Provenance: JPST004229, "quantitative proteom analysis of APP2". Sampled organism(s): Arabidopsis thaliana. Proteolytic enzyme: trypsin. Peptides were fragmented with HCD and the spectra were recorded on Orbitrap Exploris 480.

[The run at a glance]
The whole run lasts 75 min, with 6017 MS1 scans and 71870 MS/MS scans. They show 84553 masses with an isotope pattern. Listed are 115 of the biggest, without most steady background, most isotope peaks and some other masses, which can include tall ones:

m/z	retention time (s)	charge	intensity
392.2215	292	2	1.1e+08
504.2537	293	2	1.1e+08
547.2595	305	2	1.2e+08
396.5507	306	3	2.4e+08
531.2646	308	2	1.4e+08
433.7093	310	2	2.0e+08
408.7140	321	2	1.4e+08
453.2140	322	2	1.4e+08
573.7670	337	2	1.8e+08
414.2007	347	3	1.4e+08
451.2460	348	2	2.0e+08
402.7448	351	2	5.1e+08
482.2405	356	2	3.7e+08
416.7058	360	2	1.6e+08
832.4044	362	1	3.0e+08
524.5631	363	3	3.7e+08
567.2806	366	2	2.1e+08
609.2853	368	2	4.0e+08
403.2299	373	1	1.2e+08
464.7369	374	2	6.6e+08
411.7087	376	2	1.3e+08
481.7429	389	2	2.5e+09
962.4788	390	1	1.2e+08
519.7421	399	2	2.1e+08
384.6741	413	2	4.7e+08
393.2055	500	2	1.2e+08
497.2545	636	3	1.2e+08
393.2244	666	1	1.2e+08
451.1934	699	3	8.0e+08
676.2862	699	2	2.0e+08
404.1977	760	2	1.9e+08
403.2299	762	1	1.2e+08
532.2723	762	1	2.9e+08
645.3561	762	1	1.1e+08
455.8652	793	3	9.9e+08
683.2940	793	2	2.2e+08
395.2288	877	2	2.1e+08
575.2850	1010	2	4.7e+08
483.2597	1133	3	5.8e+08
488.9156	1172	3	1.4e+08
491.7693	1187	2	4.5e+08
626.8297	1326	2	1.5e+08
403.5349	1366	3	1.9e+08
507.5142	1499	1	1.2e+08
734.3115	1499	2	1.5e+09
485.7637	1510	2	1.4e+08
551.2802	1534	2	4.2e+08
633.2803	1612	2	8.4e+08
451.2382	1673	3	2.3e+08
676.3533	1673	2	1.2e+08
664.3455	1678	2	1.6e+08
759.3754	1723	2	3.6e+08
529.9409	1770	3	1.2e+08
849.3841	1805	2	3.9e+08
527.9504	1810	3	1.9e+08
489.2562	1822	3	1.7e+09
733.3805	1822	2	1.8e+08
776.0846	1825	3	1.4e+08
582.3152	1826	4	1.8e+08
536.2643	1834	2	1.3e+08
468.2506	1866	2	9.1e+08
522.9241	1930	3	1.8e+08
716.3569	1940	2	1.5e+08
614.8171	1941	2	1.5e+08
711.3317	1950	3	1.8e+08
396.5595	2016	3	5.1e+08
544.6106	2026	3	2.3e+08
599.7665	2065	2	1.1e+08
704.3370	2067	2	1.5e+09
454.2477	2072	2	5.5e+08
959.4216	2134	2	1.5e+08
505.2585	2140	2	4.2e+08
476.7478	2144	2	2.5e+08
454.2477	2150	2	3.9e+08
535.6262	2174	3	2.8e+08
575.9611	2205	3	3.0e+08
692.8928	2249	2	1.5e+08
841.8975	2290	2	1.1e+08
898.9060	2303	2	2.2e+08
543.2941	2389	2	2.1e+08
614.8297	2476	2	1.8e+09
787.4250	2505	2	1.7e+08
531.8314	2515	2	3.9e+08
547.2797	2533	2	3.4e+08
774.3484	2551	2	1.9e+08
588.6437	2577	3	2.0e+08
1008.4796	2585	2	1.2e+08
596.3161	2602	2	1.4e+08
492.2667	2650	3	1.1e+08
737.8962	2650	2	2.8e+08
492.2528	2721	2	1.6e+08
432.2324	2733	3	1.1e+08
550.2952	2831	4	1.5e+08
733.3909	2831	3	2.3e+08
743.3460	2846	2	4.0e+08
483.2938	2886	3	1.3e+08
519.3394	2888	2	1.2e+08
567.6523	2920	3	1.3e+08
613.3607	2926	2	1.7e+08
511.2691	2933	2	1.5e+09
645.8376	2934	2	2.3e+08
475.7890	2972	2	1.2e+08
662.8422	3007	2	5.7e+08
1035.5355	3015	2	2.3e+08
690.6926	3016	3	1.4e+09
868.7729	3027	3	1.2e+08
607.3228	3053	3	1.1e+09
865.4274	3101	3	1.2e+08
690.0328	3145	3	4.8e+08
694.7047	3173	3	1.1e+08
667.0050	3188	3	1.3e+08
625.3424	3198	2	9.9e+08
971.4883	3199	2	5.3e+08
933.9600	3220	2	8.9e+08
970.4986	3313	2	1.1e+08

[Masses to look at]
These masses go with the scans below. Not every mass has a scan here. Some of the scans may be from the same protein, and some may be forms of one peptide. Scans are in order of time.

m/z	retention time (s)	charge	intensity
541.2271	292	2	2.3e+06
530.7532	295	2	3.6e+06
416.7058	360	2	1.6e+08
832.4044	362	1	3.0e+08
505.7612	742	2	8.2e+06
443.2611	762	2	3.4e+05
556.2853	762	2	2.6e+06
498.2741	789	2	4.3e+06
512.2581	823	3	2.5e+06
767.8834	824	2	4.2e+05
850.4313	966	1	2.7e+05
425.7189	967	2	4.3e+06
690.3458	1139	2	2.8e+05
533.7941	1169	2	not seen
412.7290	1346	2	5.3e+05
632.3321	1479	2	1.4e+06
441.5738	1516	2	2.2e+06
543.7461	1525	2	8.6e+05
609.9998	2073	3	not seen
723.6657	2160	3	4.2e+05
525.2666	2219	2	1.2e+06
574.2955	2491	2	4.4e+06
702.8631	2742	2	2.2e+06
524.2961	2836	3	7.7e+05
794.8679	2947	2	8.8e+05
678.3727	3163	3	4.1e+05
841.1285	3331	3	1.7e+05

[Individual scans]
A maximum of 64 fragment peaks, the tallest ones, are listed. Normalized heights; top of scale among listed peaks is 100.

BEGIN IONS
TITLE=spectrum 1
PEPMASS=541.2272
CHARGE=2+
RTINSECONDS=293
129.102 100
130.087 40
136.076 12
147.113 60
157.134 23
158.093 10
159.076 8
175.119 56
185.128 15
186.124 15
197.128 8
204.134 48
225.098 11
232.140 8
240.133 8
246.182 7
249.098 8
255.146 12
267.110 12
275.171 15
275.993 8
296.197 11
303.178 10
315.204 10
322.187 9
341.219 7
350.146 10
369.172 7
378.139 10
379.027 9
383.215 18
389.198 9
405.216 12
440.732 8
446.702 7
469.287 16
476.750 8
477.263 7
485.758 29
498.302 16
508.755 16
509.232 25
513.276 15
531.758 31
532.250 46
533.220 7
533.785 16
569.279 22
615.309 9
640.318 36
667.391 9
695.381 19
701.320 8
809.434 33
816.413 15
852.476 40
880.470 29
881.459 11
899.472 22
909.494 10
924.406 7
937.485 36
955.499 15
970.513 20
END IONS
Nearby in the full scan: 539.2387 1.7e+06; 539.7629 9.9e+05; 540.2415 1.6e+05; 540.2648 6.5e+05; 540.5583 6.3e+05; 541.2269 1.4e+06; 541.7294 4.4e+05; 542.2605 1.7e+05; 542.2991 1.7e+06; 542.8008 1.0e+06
Proposed peptides:
1. [+42.0106]-M[+15.9949]DHAADAHR (90%)
Protein: Fructose-1,6-bisphosphatase, cytosolic (CYFBP, Q9MA79)
Explained peaks: 158.093 is y1-NH3 | 175.119 is y1 | 378.139 is b3-CH4SO | 383.215 is y3 | 446.702 is y8++ | 509.232 is parent-CH4SO++ | 569.279 is y5 | 640.318 is y6

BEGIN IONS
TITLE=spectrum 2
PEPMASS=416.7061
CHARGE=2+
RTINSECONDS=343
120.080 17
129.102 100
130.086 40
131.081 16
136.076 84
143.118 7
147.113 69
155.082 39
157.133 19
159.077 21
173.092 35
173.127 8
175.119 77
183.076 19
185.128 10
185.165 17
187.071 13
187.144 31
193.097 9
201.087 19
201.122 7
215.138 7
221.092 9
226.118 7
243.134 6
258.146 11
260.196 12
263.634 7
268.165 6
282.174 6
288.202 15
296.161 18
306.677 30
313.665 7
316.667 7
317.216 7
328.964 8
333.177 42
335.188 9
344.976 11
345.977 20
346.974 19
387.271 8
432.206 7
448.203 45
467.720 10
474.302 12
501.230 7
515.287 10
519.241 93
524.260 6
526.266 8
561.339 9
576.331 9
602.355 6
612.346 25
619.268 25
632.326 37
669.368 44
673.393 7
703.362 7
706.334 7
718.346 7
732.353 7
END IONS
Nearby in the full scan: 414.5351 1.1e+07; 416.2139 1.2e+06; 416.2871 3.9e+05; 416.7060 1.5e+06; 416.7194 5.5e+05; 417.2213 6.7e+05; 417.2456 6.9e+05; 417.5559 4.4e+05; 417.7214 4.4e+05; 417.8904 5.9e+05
Proposed peptides:
1. EALADGEK (99%)
Protein: Protein COLD-REGULATED 15B, chloroplastic (COR15B, Q9SIN5) (or a close relative)
Explained peaks: 129.102 is y1-H2O | 130.086 is y1-NH3 | 147.113 is y1 | 173.092 is a2 | 183.076 is b2-H2O | 201.087 is b2 | 258.146 is y2-H2O | 296.161 is b3-H2O | 316.667 is y6++ | 333.177 is y3 | 448.203 is y4 | 501.230 is y5-H2O | 519.241 is y5 | 632.326 is y6 | 703.362 is y7

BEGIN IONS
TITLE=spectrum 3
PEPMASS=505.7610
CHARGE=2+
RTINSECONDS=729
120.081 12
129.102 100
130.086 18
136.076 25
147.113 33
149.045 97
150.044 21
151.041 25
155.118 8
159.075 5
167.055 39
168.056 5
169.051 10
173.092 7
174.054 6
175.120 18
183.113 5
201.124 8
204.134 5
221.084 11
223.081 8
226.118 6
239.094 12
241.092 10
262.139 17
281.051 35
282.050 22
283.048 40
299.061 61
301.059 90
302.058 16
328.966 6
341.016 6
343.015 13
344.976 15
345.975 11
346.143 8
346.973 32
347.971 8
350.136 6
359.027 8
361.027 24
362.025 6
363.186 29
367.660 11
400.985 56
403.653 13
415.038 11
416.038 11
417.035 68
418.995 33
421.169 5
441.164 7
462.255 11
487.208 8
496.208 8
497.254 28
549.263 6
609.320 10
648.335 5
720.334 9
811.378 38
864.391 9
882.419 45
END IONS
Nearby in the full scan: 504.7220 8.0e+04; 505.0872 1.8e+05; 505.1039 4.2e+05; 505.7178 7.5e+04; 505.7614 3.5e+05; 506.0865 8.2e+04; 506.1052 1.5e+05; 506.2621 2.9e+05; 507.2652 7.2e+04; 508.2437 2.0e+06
Proposed peptides:
1. KASDFVTDK (99%)
Protein: Protein COLD-REGULATED 15B, chloroplastic (COR15B, Q9SIN5) (or a close relative)
Explained peaks: 120.081 is F immonium | 129.102 is y1-H2O | 130.086 is y1-NH3 | 147.113 is y1 | 183.113 is b2-NH3 | 262.139 is y2 | 363.186 is y3 | 462.255 is y4 | 549.263 is b5 | 609.320 is y5 | 648.335 is b6 | 811.378 is y7 | 882.419 is y8

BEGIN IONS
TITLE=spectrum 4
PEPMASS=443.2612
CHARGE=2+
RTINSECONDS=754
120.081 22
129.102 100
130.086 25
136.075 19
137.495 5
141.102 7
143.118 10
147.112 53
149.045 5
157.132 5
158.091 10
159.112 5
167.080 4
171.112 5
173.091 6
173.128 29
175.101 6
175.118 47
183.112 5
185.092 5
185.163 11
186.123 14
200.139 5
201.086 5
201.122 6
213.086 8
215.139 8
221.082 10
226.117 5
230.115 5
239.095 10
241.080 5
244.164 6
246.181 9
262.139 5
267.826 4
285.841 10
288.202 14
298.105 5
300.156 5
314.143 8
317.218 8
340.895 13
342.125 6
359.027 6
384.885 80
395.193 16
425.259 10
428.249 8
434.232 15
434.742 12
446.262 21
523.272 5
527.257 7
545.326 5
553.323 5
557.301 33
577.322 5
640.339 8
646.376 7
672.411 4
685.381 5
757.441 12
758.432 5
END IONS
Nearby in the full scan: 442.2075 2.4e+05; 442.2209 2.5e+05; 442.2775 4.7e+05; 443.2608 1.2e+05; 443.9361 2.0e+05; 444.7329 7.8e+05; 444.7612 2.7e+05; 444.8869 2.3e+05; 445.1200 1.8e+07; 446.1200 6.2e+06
Proposed peptides: no confident match

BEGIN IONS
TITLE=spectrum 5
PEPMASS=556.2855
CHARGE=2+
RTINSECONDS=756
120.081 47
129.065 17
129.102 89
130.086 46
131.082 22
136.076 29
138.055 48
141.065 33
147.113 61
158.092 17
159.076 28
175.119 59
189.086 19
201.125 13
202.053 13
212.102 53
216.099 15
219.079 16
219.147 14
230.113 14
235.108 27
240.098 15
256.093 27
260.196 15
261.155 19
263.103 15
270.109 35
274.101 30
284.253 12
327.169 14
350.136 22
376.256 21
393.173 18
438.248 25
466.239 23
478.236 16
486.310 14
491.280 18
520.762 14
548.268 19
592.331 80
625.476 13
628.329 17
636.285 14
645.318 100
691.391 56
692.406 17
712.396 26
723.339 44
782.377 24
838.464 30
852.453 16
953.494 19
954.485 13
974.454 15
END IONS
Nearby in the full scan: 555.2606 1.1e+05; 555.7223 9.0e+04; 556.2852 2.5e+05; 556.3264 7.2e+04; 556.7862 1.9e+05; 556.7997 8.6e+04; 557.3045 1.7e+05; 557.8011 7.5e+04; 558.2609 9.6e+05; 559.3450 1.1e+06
Proposed peptides:
1. ASDFVTDKTK (99%)
Protein: Protein COLD-REGULATED 15B, chloroplastic (COR15B, Q9SIN5) (or a close relative)
Explained peaks: 120.081 is F immonium | 129.102 is y1-H2O | 130.086 is y1-NH3 | 131.082 is a2 | 141.065 is b2-H2O | 147.113 is y1 | 159.076 is b2 | 256.093 is b3-H2O | 274.101 is b3 | 350.136 is internal-SDF | 376.256 is y3 | 491.280 is y4 | 520.762 is y9++ | 592.331 is y5 | 691.391 is y6 | 838.464 is y7 | 953.494 is y8

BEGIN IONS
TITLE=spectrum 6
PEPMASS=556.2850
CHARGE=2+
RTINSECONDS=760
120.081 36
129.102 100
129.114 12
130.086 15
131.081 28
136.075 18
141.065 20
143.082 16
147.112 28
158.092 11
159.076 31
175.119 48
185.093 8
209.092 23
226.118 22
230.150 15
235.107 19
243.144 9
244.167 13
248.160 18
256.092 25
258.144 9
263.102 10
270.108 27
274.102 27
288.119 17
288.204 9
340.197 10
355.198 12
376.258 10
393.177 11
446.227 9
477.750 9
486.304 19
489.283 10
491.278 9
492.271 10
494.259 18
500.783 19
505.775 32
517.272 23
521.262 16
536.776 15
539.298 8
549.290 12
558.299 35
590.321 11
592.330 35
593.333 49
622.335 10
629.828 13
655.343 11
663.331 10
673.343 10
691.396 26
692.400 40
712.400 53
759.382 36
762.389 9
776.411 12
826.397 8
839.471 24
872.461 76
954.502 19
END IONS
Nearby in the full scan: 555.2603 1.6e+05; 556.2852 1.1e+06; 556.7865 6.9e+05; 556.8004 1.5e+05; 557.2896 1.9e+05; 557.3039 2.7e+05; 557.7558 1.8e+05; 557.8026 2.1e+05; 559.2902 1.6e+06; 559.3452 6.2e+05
Same precursor as scan 5 and at about the same time. The peaks in common include scan 5's b2, b3, y1, y3, y4, y5 and y6.
Proposed peptides:
1. ASDFVTDKTK (99%)
Protein: Protein COLD-REGULATED 15B, chloroplastic (COR15B, Q9SIN5) (or a close relative)
Explained peaks: 120.081 is F immonium | 129.102 is y1-H2O | 130.086 is y1-NH3 | 131.081 is a2 | 141.065 is b2-H2O | 147.112 is y1 | 159.076 is b2 | 230.150 is y2-H2O | 248.160 is y2 | 256.092 is b3-H2O | 274.102 is b3 | 376.258 is y3 | 491.278 is y4 | 592.330 is y5 | 691.396 is y6

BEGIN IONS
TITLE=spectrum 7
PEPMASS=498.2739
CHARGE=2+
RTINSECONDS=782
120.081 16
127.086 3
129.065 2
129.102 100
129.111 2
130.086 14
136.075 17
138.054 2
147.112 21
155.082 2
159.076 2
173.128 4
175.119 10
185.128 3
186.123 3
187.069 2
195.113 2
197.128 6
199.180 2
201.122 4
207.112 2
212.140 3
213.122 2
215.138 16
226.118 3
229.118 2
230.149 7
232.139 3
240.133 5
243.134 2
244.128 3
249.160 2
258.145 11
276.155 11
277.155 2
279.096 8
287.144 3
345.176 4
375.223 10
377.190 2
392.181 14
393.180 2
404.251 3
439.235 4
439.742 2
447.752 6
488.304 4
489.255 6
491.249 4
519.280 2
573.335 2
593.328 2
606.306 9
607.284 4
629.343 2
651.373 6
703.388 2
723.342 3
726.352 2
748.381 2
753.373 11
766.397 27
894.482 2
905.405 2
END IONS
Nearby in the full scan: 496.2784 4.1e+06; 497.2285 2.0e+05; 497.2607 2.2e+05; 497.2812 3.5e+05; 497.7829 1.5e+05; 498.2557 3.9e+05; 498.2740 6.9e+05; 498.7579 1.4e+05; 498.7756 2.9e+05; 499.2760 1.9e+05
Proposed peptides:
1. TKDYIVEK (99%)
Protein: Protein COLD-REGULATED 15B, chloroplastic (COR15B, Q9SIN5)
Explained peaks: 129.102 is y1-H2O | 130.086 is y1-NH3 | 136.075 is Y immonium | 147.112 is y1 | 212.140 is b2-H2O | 213.122 is b2-NH3 | 230.149 is b2 | 258.145 is y2-H2O | 276.155 is y2 | 345.176 is b3 | 375.223 is y3 | 392.181 is internal-DYI | 439.235 is y7-NH3++ | 447.752 is y7++ | 488.304 is y4 | 491.249 is internal-DYIV | 651.373 is y5 | 748.381 is y6-H2O | 766.397 is y6

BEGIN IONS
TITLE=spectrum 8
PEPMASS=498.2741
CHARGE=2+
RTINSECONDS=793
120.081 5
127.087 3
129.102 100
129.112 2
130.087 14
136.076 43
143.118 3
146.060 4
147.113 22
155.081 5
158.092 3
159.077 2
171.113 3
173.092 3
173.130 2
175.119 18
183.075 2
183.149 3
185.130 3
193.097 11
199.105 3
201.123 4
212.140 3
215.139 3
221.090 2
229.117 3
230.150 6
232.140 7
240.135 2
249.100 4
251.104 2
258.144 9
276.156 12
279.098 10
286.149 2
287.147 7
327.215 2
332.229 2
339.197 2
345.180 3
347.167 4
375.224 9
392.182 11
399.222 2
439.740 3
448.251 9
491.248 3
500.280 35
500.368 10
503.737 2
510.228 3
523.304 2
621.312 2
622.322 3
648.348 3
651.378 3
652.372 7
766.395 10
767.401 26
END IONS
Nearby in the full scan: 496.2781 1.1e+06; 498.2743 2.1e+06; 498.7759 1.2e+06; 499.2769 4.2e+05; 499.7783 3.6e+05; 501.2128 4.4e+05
Same precursor as scan 7 and at about the same time. Recurring here: that scan's b2, b3, y1, y2, y3, y5 and y6.
Proposed peptides:
1. TKDYIVEK (95%)
Protein: Protein COLD-REGULATED 15B, chloroplastic (COR15B, Q9SIN5)
Explained peaks: 129.102 is y1-H2O | 130.087 is y1-NH3 | 136.076 is Y immonium | 147.113 is y1 | 212.140 is b2-H2O | 230.150 is b2 | 258.144 is y2-H2O | 276.156 is y2 | 345.180 is b3 | 375.224 is y3 | 392.182 is internal-DYI | 491.248 is internal-DYIV | 621.312 is b5 | 651.378 is y5 | 766.395 is y6

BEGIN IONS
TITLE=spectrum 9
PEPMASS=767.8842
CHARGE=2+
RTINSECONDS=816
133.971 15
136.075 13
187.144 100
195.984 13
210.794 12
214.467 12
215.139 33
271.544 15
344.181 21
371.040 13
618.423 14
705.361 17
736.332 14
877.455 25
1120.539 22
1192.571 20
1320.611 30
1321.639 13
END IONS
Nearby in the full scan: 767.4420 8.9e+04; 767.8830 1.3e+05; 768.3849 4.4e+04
Proposed peptides:
1. TIEANETATEEAKK (90%)
Protein: Protein COLD-REGULATED 15B, chloroplastic (COR15B, Q9SIN5)
Explained peaks: 187.144 is a2 | 215.139 is b2 | 344.181 is b3 | 705.361 is y6 | 877.455 is y8 | 1120.539 is y10 | 1320.611 is y12

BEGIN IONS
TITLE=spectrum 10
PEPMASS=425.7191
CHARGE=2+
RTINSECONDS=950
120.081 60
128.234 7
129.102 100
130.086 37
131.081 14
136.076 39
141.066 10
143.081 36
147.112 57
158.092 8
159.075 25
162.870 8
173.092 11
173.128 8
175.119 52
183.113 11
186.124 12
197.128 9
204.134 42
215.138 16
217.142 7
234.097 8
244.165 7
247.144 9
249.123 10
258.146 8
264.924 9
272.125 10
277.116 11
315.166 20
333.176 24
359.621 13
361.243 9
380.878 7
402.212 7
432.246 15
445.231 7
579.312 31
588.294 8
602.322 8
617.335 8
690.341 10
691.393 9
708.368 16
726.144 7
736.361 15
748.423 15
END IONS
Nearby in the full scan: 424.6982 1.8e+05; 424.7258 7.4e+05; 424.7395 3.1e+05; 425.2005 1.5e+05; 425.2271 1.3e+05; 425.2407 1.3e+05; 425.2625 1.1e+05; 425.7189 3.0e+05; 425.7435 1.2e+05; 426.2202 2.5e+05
Proposed peptides:
1. AAEFVEGK (99%)
Protein: Protein COLD-REGULATED 15B, chloroplastic (COR15B, Q9SIN5)
Explained peaks: 120.081 is F immonium | 129.102 is y1-H2O | 130.086 is y1-NH3 | 143.081 is b2 | 147.112 is y1 | 186.124 is y2-H2O | 204.134 is y2 | 247.144 is internal-FV | 249.123 is internal-EF-CO | 272.125 is b3 | 277.116 is internal-EF | 315.166 is y3-H2O | 333.176 is y3 | 432.246 is y4 | 579.312 is y5 | 690.341 is y6-H2O

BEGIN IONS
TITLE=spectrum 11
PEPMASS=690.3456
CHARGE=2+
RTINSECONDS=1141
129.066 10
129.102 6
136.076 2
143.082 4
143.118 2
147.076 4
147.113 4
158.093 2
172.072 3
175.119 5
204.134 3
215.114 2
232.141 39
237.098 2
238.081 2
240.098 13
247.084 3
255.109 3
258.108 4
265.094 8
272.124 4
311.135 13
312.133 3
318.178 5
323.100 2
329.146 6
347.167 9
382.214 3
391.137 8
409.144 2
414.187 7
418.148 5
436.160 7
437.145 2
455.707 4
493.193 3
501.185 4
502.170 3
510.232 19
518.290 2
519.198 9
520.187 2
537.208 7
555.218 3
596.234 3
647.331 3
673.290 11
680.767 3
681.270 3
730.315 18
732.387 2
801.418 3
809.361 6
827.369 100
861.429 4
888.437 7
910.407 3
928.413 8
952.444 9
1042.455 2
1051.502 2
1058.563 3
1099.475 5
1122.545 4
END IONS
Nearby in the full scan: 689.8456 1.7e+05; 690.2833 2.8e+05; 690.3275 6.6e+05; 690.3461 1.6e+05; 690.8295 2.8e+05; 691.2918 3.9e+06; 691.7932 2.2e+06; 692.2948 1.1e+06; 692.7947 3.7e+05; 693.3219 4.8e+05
Proposed peptides:
1. AAEFVEGKAEEAK with an M+1 precursor (45%)
2. GMRFVGGESAGVGR (10%)
3. another sequence or form (45%)
The fragments do not clearly separate these candidates.
Protein: Protein COLD-REGULATED 15B, chloroplastic (COR15B, Q9SIN5), if the peptide is right
Explained peaks (top candidate): 129.102 is y1-H2O | 143.082 is b2 | 147.113 is y1 | 272.124 is b3 | 732.387 is y7 | 861.429 is y8

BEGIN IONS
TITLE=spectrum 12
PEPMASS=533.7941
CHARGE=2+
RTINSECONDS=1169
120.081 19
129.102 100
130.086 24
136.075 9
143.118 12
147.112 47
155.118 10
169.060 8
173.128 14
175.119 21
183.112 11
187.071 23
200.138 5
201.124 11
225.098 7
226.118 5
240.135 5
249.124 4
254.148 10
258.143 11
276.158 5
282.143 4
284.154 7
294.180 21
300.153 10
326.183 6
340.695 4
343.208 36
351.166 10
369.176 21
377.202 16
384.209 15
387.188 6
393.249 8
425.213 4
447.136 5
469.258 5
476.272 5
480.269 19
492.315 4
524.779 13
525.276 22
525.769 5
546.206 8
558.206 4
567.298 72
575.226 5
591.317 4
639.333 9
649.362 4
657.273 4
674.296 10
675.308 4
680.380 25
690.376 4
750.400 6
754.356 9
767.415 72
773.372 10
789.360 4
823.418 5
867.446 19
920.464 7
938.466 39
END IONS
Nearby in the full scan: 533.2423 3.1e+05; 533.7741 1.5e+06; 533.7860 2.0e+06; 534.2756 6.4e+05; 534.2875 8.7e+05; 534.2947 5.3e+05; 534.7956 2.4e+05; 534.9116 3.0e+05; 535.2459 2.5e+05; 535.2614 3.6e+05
Proposed peptides:
1. KALDYVTEK (99%)
Protein: Protein COLD-REGULATED 15B, chloroplastic (COR15B, Q9SIN5)
Explained peaks: 129.102 is y1-H2O | 130.086 is y1-NH3 | 136.075 is Y immonium | 147.112 is y1 | 183.112 is b2-NH3 | 200.138 is b2 | 258.143 is y2-H2O | 276.158 is y2 | 369.176 is y6-NH3++ | 377.202 is y3 | 425.213 is y7-H2O++ | 476.272 is y4 | 524.779 is parent-H2O++ | 525.276 is parent-NH3++ | 591.317 is b5 | 639.333 is y5 | 690.376 is b6 | 754.356 is y6 | 867.446 is y7 | 920.464 is b8 | 938.466 is y8
Probably co-isolated: EGISISHPAR, charge 2, m/z 533.79; its peaks: 175.119 is y1 | 187.071 is b2 | 300.153 is b3 | 343.208 is y3 | 387.188 is b4 | 480.269 is y4 | 567.298 is y5 | 680.380 is y6 | 767.415 is y7

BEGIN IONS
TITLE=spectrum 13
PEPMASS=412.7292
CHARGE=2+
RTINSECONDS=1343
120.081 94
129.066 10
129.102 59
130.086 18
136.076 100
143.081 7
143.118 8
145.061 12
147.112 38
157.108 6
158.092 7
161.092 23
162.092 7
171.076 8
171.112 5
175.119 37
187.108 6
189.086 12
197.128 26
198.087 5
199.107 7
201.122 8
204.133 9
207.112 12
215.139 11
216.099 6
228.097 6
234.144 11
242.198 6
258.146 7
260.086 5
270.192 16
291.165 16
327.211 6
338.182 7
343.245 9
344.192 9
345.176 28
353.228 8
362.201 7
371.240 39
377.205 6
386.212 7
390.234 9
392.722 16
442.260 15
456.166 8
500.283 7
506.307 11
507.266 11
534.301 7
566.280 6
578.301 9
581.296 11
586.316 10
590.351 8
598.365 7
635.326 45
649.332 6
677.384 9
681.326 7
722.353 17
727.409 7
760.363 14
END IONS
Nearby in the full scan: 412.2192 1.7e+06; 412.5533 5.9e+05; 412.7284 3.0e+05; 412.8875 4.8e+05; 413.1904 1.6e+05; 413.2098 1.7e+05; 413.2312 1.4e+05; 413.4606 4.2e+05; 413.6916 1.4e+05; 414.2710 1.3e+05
Proposed peptides:
1. FSSIVSGK (99%)
Protein: Peptidyl-prolyl cis-trans isomerase CYP26-2, chloroplastic (CYP26-2, F4HTT6)
Explained peaks: 120.081 is F immonium | 129.102 is y1-H2O | 130.086 is y1-NH3 | 147.112 is y1 | 187.108 is y2-NH3 | 204.133 is y2 | 207.112 is a2 | 291.165 is y3 | 390.234 is y4 | 590.351 is y6 | 677.384 is y7

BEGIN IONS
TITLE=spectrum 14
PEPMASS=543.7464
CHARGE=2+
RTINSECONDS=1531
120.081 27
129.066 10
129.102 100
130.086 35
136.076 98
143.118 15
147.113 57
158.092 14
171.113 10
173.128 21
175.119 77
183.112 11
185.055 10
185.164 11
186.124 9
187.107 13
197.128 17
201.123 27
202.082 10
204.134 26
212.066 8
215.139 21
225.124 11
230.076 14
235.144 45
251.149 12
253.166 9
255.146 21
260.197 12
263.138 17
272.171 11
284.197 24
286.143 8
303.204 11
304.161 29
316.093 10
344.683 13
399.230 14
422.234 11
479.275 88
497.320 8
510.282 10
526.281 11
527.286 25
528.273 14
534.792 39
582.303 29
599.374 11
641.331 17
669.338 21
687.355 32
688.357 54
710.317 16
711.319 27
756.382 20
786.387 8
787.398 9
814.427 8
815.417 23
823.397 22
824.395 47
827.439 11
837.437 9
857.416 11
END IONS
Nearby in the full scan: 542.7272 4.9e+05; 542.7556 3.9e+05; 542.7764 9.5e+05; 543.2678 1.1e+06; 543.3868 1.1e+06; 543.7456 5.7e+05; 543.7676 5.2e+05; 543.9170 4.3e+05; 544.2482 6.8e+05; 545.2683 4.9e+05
Proposed peptides:
1. DNTSSPYFR (99%)
Protein: Peptidyl-prolyl cis-trans isomerase CYP26-2, chloroplastic (CYP26-2, F4HTT6)
Explained peaks: 120.081 is F immonium | 136.076 is Y immonium | 158.092 is y1-NH3 | 175.119 is y1 | 202.082 is a2 | 212.066 is b2-H2O | 230.076 is b2 | 582.303 is y4 | 669.338 is y5 | 857.416 is y7

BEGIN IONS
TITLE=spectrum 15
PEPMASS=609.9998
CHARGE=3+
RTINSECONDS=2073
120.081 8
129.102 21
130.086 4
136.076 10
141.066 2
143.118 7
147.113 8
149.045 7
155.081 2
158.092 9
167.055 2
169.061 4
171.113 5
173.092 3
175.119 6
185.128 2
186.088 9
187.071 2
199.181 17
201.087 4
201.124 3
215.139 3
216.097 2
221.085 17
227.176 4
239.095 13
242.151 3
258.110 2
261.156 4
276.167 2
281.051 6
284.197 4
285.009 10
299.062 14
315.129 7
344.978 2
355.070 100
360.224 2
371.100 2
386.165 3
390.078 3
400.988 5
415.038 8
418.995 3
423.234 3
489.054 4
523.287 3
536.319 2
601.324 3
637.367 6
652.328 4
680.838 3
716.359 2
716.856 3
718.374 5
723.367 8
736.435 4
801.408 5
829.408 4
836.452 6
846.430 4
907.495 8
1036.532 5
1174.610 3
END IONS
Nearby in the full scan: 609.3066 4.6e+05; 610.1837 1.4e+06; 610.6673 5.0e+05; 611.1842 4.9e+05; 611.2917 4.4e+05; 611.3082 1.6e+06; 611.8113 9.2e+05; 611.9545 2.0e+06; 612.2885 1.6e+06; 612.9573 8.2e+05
Proposed peptides:
1. LIGLAGETNIQGEEQKK (99%)
Protein: Fructose-1,6-bisphosphatase, cytosolic (CYFBP, Q9MA79)
Explained peaks: 129.102 is y1-H2O | 130.086 is y1-NH3 | 147.113 is y1 | 199.181 is a2 | 227.176 is b2 | 284.197 is b3 | 652.328 is y11++ | 680.838 is y12++ | 716.359 is y13++ | 716.856 is y13++ M+1 | 718.374 is y6 | 801.408 is y15++ | 829.408 is y7-NH3 | 846.430 is y7 | 1174.610 is y10

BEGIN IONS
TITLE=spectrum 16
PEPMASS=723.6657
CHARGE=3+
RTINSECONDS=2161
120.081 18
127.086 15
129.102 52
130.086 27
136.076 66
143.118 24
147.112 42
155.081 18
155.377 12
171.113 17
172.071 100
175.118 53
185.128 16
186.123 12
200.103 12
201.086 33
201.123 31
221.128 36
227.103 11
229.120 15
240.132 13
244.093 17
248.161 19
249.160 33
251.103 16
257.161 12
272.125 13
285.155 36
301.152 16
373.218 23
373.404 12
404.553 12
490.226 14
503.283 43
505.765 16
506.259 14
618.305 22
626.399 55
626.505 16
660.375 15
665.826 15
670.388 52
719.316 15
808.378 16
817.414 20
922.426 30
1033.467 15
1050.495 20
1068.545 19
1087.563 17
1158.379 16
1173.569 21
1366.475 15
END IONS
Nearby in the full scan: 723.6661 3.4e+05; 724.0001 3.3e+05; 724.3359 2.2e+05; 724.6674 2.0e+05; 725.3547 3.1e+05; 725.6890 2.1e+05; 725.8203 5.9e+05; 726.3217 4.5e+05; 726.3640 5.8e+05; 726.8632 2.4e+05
Proposed peptides:
1. GNIYSVNEGNAQNW[+3.9949]DGPTTK (40%)
2. another sequence or form (60%)
Protein: Fructose-1,6-bisphosphatase, cytosolic (CYFBP, Q9MA79), if the peptide is right
Explained peaks: 129.102 is y1-H2O | 130.086 is y1-NH3 | 136.076 is Y immonium | 147.112 is y1 | 172.071 is b2 | 248.161 is y2 | 257.161 is a3 | 285.155 is b3 | 301.152 is internal-SVN | 503.283 is y5 | 618.305 is y6 | 808.378 is y7 | 922.426 is y8 | 1033.467 is y9-NH3 | 1050.495 is y9

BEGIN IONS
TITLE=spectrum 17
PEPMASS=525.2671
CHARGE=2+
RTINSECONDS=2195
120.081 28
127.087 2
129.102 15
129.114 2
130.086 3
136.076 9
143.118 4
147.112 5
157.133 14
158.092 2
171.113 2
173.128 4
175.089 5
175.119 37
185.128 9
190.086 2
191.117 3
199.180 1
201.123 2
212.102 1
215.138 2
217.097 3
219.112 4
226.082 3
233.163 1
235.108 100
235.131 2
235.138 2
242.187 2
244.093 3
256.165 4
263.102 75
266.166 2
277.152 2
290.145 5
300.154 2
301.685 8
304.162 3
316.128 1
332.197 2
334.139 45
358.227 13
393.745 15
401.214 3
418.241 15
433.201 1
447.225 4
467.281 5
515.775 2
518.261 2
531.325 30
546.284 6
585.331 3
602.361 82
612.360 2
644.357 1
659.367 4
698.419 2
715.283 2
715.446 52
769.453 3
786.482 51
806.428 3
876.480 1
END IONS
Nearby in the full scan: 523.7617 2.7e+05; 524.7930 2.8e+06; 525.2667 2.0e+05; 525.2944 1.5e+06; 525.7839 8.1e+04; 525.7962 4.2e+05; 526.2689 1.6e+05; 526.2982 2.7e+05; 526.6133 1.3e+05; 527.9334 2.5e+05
Proposed peptides:
1. ENFILEER (90%)
2. MWEAIKDR with an M+1 precursor (10%)
The fragments do not clearly separate these candidates.
Protein: Uncharacterized protein (C24_LOCUS23348, A0A5S9Y801) (or a close relative)
Explained peaks (top candidate): 120.081 is F immonium | 129.114 is R immonium | 158.092 is y1-NH3 | 175.119 is y1 | 226.082 is b2-H2O | 244.093 is b2 | 304.162 is y2 | 433.201 is y3 | 546.284 is y4 | 659.367 is y5 | 806.428 is y6
Probably co-isolated: DFALALKDR, charge 2, m/z 524.79; its peaks: 263.102 is b2 | 290.145 is y2 | 334.139 is b3 | 418.241 is y3 | 518.261 is b5 | 531.325 is y4 | 602.361 is y5 | 715.446 is y6 | 786.482 is y7

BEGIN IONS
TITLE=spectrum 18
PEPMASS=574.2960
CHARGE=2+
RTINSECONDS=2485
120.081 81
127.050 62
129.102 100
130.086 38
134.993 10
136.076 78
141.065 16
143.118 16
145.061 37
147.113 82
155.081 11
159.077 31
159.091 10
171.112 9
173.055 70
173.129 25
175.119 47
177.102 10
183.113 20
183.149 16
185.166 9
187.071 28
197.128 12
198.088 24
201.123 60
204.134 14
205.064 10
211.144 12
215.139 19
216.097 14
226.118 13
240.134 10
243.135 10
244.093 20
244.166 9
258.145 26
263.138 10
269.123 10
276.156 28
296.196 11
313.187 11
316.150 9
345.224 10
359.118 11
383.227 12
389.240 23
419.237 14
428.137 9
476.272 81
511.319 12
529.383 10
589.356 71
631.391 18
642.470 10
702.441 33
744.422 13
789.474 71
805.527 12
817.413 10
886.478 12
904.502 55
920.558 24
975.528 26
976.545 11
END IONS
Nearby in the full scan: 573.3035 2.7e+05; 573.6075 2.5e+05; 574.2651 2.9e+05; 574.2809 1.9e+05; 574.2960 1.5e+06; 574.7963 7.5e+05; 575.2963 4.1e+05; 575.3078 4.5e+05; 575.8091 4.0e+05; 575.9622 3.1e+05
Proposed peptides:
1. GDADSLLSLEK (99%)
Protein: Photosynthetic NDH subunit of subcomplex B 1, chloroplastic (PNSB1, Q9S9N6)
Explained peaks: 129.102 is y1-H2O | 130.086 is y1-NH3 | 145.061 is a2 | 147.113 is y1 | 159.077 is internal-DA-CO | 173.055 is b2 | 173.129 is internal-SL-CO | 183.113 is internal-SL-H2O | 187.071 is internal-DA | 201.123 is internal-SL | 215.139 is internal-LE-CO | 216.097 is a3 | 243.135 is internal-LE | 244.093 is b3 | 258.145 is y2-H2O | 276.156 is y2 | 316.150 is internal-DSL | 359.118 is b4 | 389.240 is y3 | 428.137 is b5-H2O | 476.272 is y4 | 589.356 is y5 | 702.441 is y6 | 789.474 is y7 | 904.502 is y8 | 975.528 is y9

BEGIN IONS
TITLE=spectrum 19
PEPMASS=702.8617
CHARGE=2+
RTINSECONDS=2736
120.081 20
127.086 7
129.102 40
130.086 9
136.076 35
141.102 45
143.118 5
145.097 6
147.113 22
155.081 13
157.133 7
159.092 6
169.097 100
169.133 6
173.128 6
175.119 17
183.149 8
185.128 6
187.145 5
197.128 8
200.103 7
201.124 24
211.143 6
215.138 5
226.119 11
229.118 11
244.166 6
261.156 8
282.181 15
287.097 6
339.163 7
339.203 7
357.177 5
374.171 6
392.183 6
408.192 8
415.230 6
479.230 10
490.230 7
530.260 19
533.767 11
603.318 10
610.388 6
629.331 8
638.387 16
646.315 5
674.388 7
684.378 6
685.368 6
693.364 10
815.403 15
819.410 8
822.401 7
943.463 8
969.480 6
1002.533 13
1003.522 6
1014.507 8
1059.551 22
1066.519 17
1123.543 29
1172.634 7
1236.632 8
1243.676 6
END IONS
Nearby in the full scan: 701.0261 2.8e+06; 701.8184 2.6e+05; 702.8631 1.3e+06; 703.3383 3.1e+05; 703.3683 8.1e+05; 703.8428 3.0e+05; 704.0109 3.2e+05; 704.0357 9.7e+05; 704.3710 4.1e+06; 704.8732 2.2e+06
Proposed peptides: no reliable match

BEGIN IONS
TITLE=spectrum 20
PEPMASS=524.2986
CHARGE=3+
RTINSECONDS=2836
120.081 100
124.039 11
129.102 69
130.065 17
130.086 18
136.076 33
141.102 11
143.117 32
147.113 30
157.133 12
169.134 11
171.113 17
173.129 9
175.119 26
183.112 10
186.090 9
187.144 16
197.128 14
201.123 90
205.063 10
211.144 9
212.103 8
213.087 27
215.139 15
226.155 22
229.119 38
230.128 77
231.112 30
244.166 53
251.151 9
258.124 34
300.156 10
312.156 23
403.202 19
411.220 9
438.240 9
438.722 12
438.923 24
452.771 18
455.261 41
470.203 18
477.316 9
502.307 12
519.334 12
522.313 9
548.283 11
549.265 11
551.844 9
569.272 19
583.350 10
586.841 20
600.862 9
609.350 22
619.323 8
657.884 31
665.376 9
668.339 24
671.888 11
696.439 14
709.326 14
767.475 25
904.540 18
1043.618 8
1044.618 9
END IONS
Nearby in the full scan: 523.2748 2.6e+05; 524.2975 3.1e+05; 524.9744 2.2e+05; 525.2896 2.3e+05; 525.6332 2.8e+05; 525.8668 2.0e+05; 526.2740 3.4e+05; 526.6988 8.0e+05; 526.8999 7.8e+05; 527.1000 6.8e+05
Proposed peptides:
1. DIAVNPTM[+15.9949]LLNLLK (30%)
2. SLDVSSNNLVGKLPK (15%)
3. another sequence or form (55%)
The fragments do not clearly separate these candidates.
Protein: RNA polymerase II C-terminal domain phosphatase-like 3 (CPL3, Q8LL04), if the peptide is right
Explained peaks (top candidate): 129.102 is y1-H2O | 130.086 is y1-NH3 | 147.113 is y1 | 187.144 is y3++ | 201.123 is a2 | 229.119 is b2 | 244.166 is y4++ | 300.156 is b3 | 586.841 is y10++ | 671.888 is y12++

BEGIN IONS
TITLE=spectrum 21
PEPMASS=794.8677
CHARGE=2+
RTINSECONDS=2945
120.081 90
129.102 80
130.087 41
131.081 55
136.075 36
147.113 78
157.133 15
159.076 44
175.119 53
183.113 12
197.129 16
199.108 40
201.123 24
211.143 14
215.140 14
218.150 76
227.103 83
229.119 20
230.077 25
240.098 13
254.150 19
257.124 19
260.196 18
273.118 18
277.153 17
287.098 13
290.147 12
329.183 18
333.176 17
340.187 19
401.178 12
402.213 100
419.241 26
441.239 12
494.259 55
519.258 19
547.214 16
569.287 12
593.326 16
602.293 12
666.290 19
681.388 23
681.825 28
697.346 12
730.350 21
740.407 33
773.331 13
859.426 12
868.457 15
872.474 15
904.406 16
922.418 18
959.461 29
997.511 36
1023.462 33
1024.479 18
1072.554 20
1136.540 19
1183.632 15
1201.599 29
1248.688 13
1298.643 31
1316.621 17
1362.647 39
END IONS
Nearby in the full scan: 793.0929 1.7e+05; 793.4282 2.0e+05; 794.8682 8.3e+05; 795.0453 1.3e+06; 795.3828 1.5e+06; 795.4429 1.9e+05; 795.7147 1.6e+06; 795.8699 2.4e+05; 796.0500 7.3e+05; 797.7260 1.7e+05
Proposed peptides:
1. SANDGFEQFVFEAK (99%)
Protein: Replicase polyprotein 1ab protein (AXX17_At2g42460, A0A178VWG8)
Explained peaks: 120.081 is F immonium | 129.102 is y1-H2O | 130.087 is y1-NH3 | 131.081 is a2 | 147.113 is y1 | 159.076 is b2 | 201.123 is y2-NH3 | 218.150 is y2 | 273.118 is b3 | 287.098 is internal-NDG | 329.183 is y3-H2O | 494.259 is y4 | 593.326 is y5 | 740.407 is y6 | 868.457 is y7 | 997.511 is y8 | 1201.599 is y10 | 1316.621 is y11

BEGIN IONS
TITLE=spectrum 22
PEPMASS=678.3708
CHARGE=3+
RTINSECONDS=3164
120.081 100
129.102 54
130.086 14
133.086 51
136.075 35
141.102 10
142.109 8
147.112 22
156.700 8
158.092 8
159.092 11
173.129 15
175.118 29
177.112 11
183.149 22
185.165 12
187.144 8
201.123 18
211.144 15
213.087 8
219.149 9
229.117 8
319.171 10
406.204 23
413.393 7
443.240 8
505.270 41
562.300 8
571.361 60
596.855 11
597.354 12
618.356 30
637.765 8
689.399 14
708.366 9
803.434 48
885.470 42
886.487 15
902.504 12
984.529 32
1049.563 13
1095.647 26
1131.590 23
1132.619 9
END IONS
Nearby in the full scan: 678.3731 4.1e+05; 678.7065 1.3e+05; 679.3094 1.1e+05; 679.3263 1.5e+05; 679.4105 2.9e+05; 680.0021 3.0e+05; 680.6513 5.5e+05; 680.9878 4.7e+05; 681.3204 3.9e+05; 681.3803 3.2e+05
Proposed peptides:
1. KLDVLSNDVFVNALVSSGR (99%)
Protein: Fructose-1,6-bisphosphatase, cytosolic (CYFBP, Q9MA79)
Explained peaks: 120.081 is F immonium | 158.092 is y1-NH3 | 173.129 is internal-LS-CO | 175.118 is y1 | 201.123 is internal-LS | 229.117 is internal-LD | 319.171 is y3 | 406.204 is y4 | 443.240 is b8++ | 505.270 is y5 | 618.356 is y6 | 689.399 is y7 | 708.366 is b13++ | 803.434 is y8 | 885.470 is b8 | 902.504 is y9 | 984.529 is b9 | 1049.563 is y10 | 1131.590 is b10

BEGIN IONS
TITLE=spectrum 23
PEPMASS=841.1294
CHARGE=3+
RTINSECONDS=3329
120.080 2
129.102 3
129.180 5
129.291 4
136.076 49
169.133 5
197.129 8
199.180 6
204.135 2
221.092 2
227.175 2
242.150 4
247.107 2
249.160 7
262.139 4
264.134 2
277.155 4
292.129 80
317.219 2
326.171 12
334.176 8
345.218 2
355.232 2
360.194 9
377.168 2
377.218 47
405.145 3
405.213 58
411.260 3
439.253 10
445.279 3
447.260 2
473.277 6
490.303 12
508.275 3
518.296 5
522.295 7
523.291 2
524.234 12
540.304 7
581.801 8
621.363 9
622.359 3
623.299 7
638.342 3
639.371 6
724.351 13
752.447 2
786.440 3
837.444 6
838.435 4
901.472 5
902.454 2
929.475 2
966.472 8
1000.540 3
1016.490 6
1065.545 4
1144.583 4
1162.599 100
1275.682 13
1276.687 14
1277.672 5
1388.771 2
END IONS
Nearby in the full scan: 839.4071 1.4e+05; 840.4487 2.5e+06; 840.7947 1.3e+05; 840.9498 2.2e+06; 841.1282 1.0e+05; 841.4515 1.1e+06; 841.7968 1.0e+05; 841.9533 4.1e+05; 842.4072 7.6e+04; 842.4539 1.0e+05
Proposed peptides:
1. ILDLHDALIELLPDIESVFDLK (90%)
Protein: Exocyst subunit Exo70 family protein (EXO70D1, Q9C9E5)
Explained peaks: 120.080 is F immonium | 129.102 is y1-H2O | 199.180 is a2 | 227.175 is b2 | 326.171 is internal-LPD | 334.176 is internal-SVF | 439.253 is internal-LLPD | 522.295 is y4 | 581.801 is y10++ | 621.363 is y5 | 638.342 is y11++ | 786.440 is b14++ | 837.444 is y7 | 1000.540 is b18++ | 1065.545 is y9 | 1144.583 is y10-H2O | 1162.599 is y10 | 1275.682 is y11 | 1276.687 is y11 M+1 | 1388.771 is y12

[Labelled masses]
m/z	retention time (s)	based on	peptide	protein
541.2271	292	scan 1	[+42.0106]-M[+15.9949]DHAADAHR	CYFBP
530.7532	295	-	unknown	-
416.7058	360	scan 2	EALADGEK	COR15B (or a close relative)
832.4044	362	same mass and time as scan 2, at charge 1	EALADGEK	COR15B (or a close relative)
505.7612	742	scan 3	KASDFVTDK	COR15B (or a close relative)
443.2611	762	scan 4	unknown	-
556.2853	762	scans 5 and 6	ASDFVTDKTK	COR15B (or a close relative)
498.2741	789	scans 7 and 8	TKDYIVEK	COR15B
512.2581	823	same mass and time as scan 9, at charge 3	TIEANETATEEAKK	COR15B
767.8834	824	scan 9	TIEANETATEEAKK	COR15B
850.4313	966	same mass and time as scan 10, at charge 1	AAEFVEGK	COR15B
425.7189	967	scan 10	AAEFVEGK	COR15B
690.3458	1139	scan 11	AAEFVEGKAEEAK with an M+1 precursor (only a guess)	COR15B, if the peptide is right
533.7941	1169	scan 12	KALDYVTEK	COR15B
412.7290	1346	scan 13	FSSIVSGK	CYP26-2
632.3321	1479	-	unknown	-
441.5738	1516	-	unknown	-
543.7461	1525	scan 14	DNTSSPYFR	CYP26-2
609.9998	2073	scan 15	LIGLAGETNIQGEEQKK	CYFBP
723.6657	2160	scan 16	GNIYSVNEGNAQNW[+3.9949]DGPTTK (only a guess)	CYFBP, if the peptide is right
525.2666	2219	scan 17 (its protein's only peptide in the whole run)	ENFILEER	Uncharacterized protein (A0A5S9Y801) (or a close relative) (rests on one peptide)
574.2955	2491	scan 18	GDADSLLSLEK	PNSB1
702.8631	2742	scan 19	unknown	-
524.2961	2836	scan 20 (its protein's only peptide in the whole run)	DIAVNPTM[+15.9949]LLNLLK (only a guess)	CPL3, if the peptide is right (rests on one peptide)
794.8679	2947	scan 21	SANDGFEQFVFEAK	Replicase polyprotein 1ab protein (A0A178VWG8)
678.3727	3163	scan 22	KLDVLSNDVFVNALVSSGR	CYFBP
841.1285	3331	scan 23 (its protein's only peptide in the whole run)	ILDLHDALIELLPDIESVFDLK	EXO70D1 (rests on one peptide)

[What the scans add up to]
- Scans 1, 15 and 22: 3 peptides of Fructose-1,6-bisphosphatase, cytosolic (CYFBP, Q9MA79). These scans cover residues 1-9 and 59-93 of its 341 residues. Scan 16 may belong here too.
- Scans 2, 3, 5, 6, 7, 8, 9, 10 and 12: 7 peptides of Protein COLD-REGULATED 15B, chloroplastic (COR15B, Q9SIN5). These scans cover residues 68-116 and 124-131 of its 141 residues. 3 of the peptides could also come from a close relative. Scan 11 may belong here too.
- Scans 13 and 14: 2 peptides of Peptidyl-prolyl cis-trans isomerase CYP26-2, chloroplastic (CYP26-2, F4HTT6). These scans cover residues 124-131 and 272-280 of its 317 residues.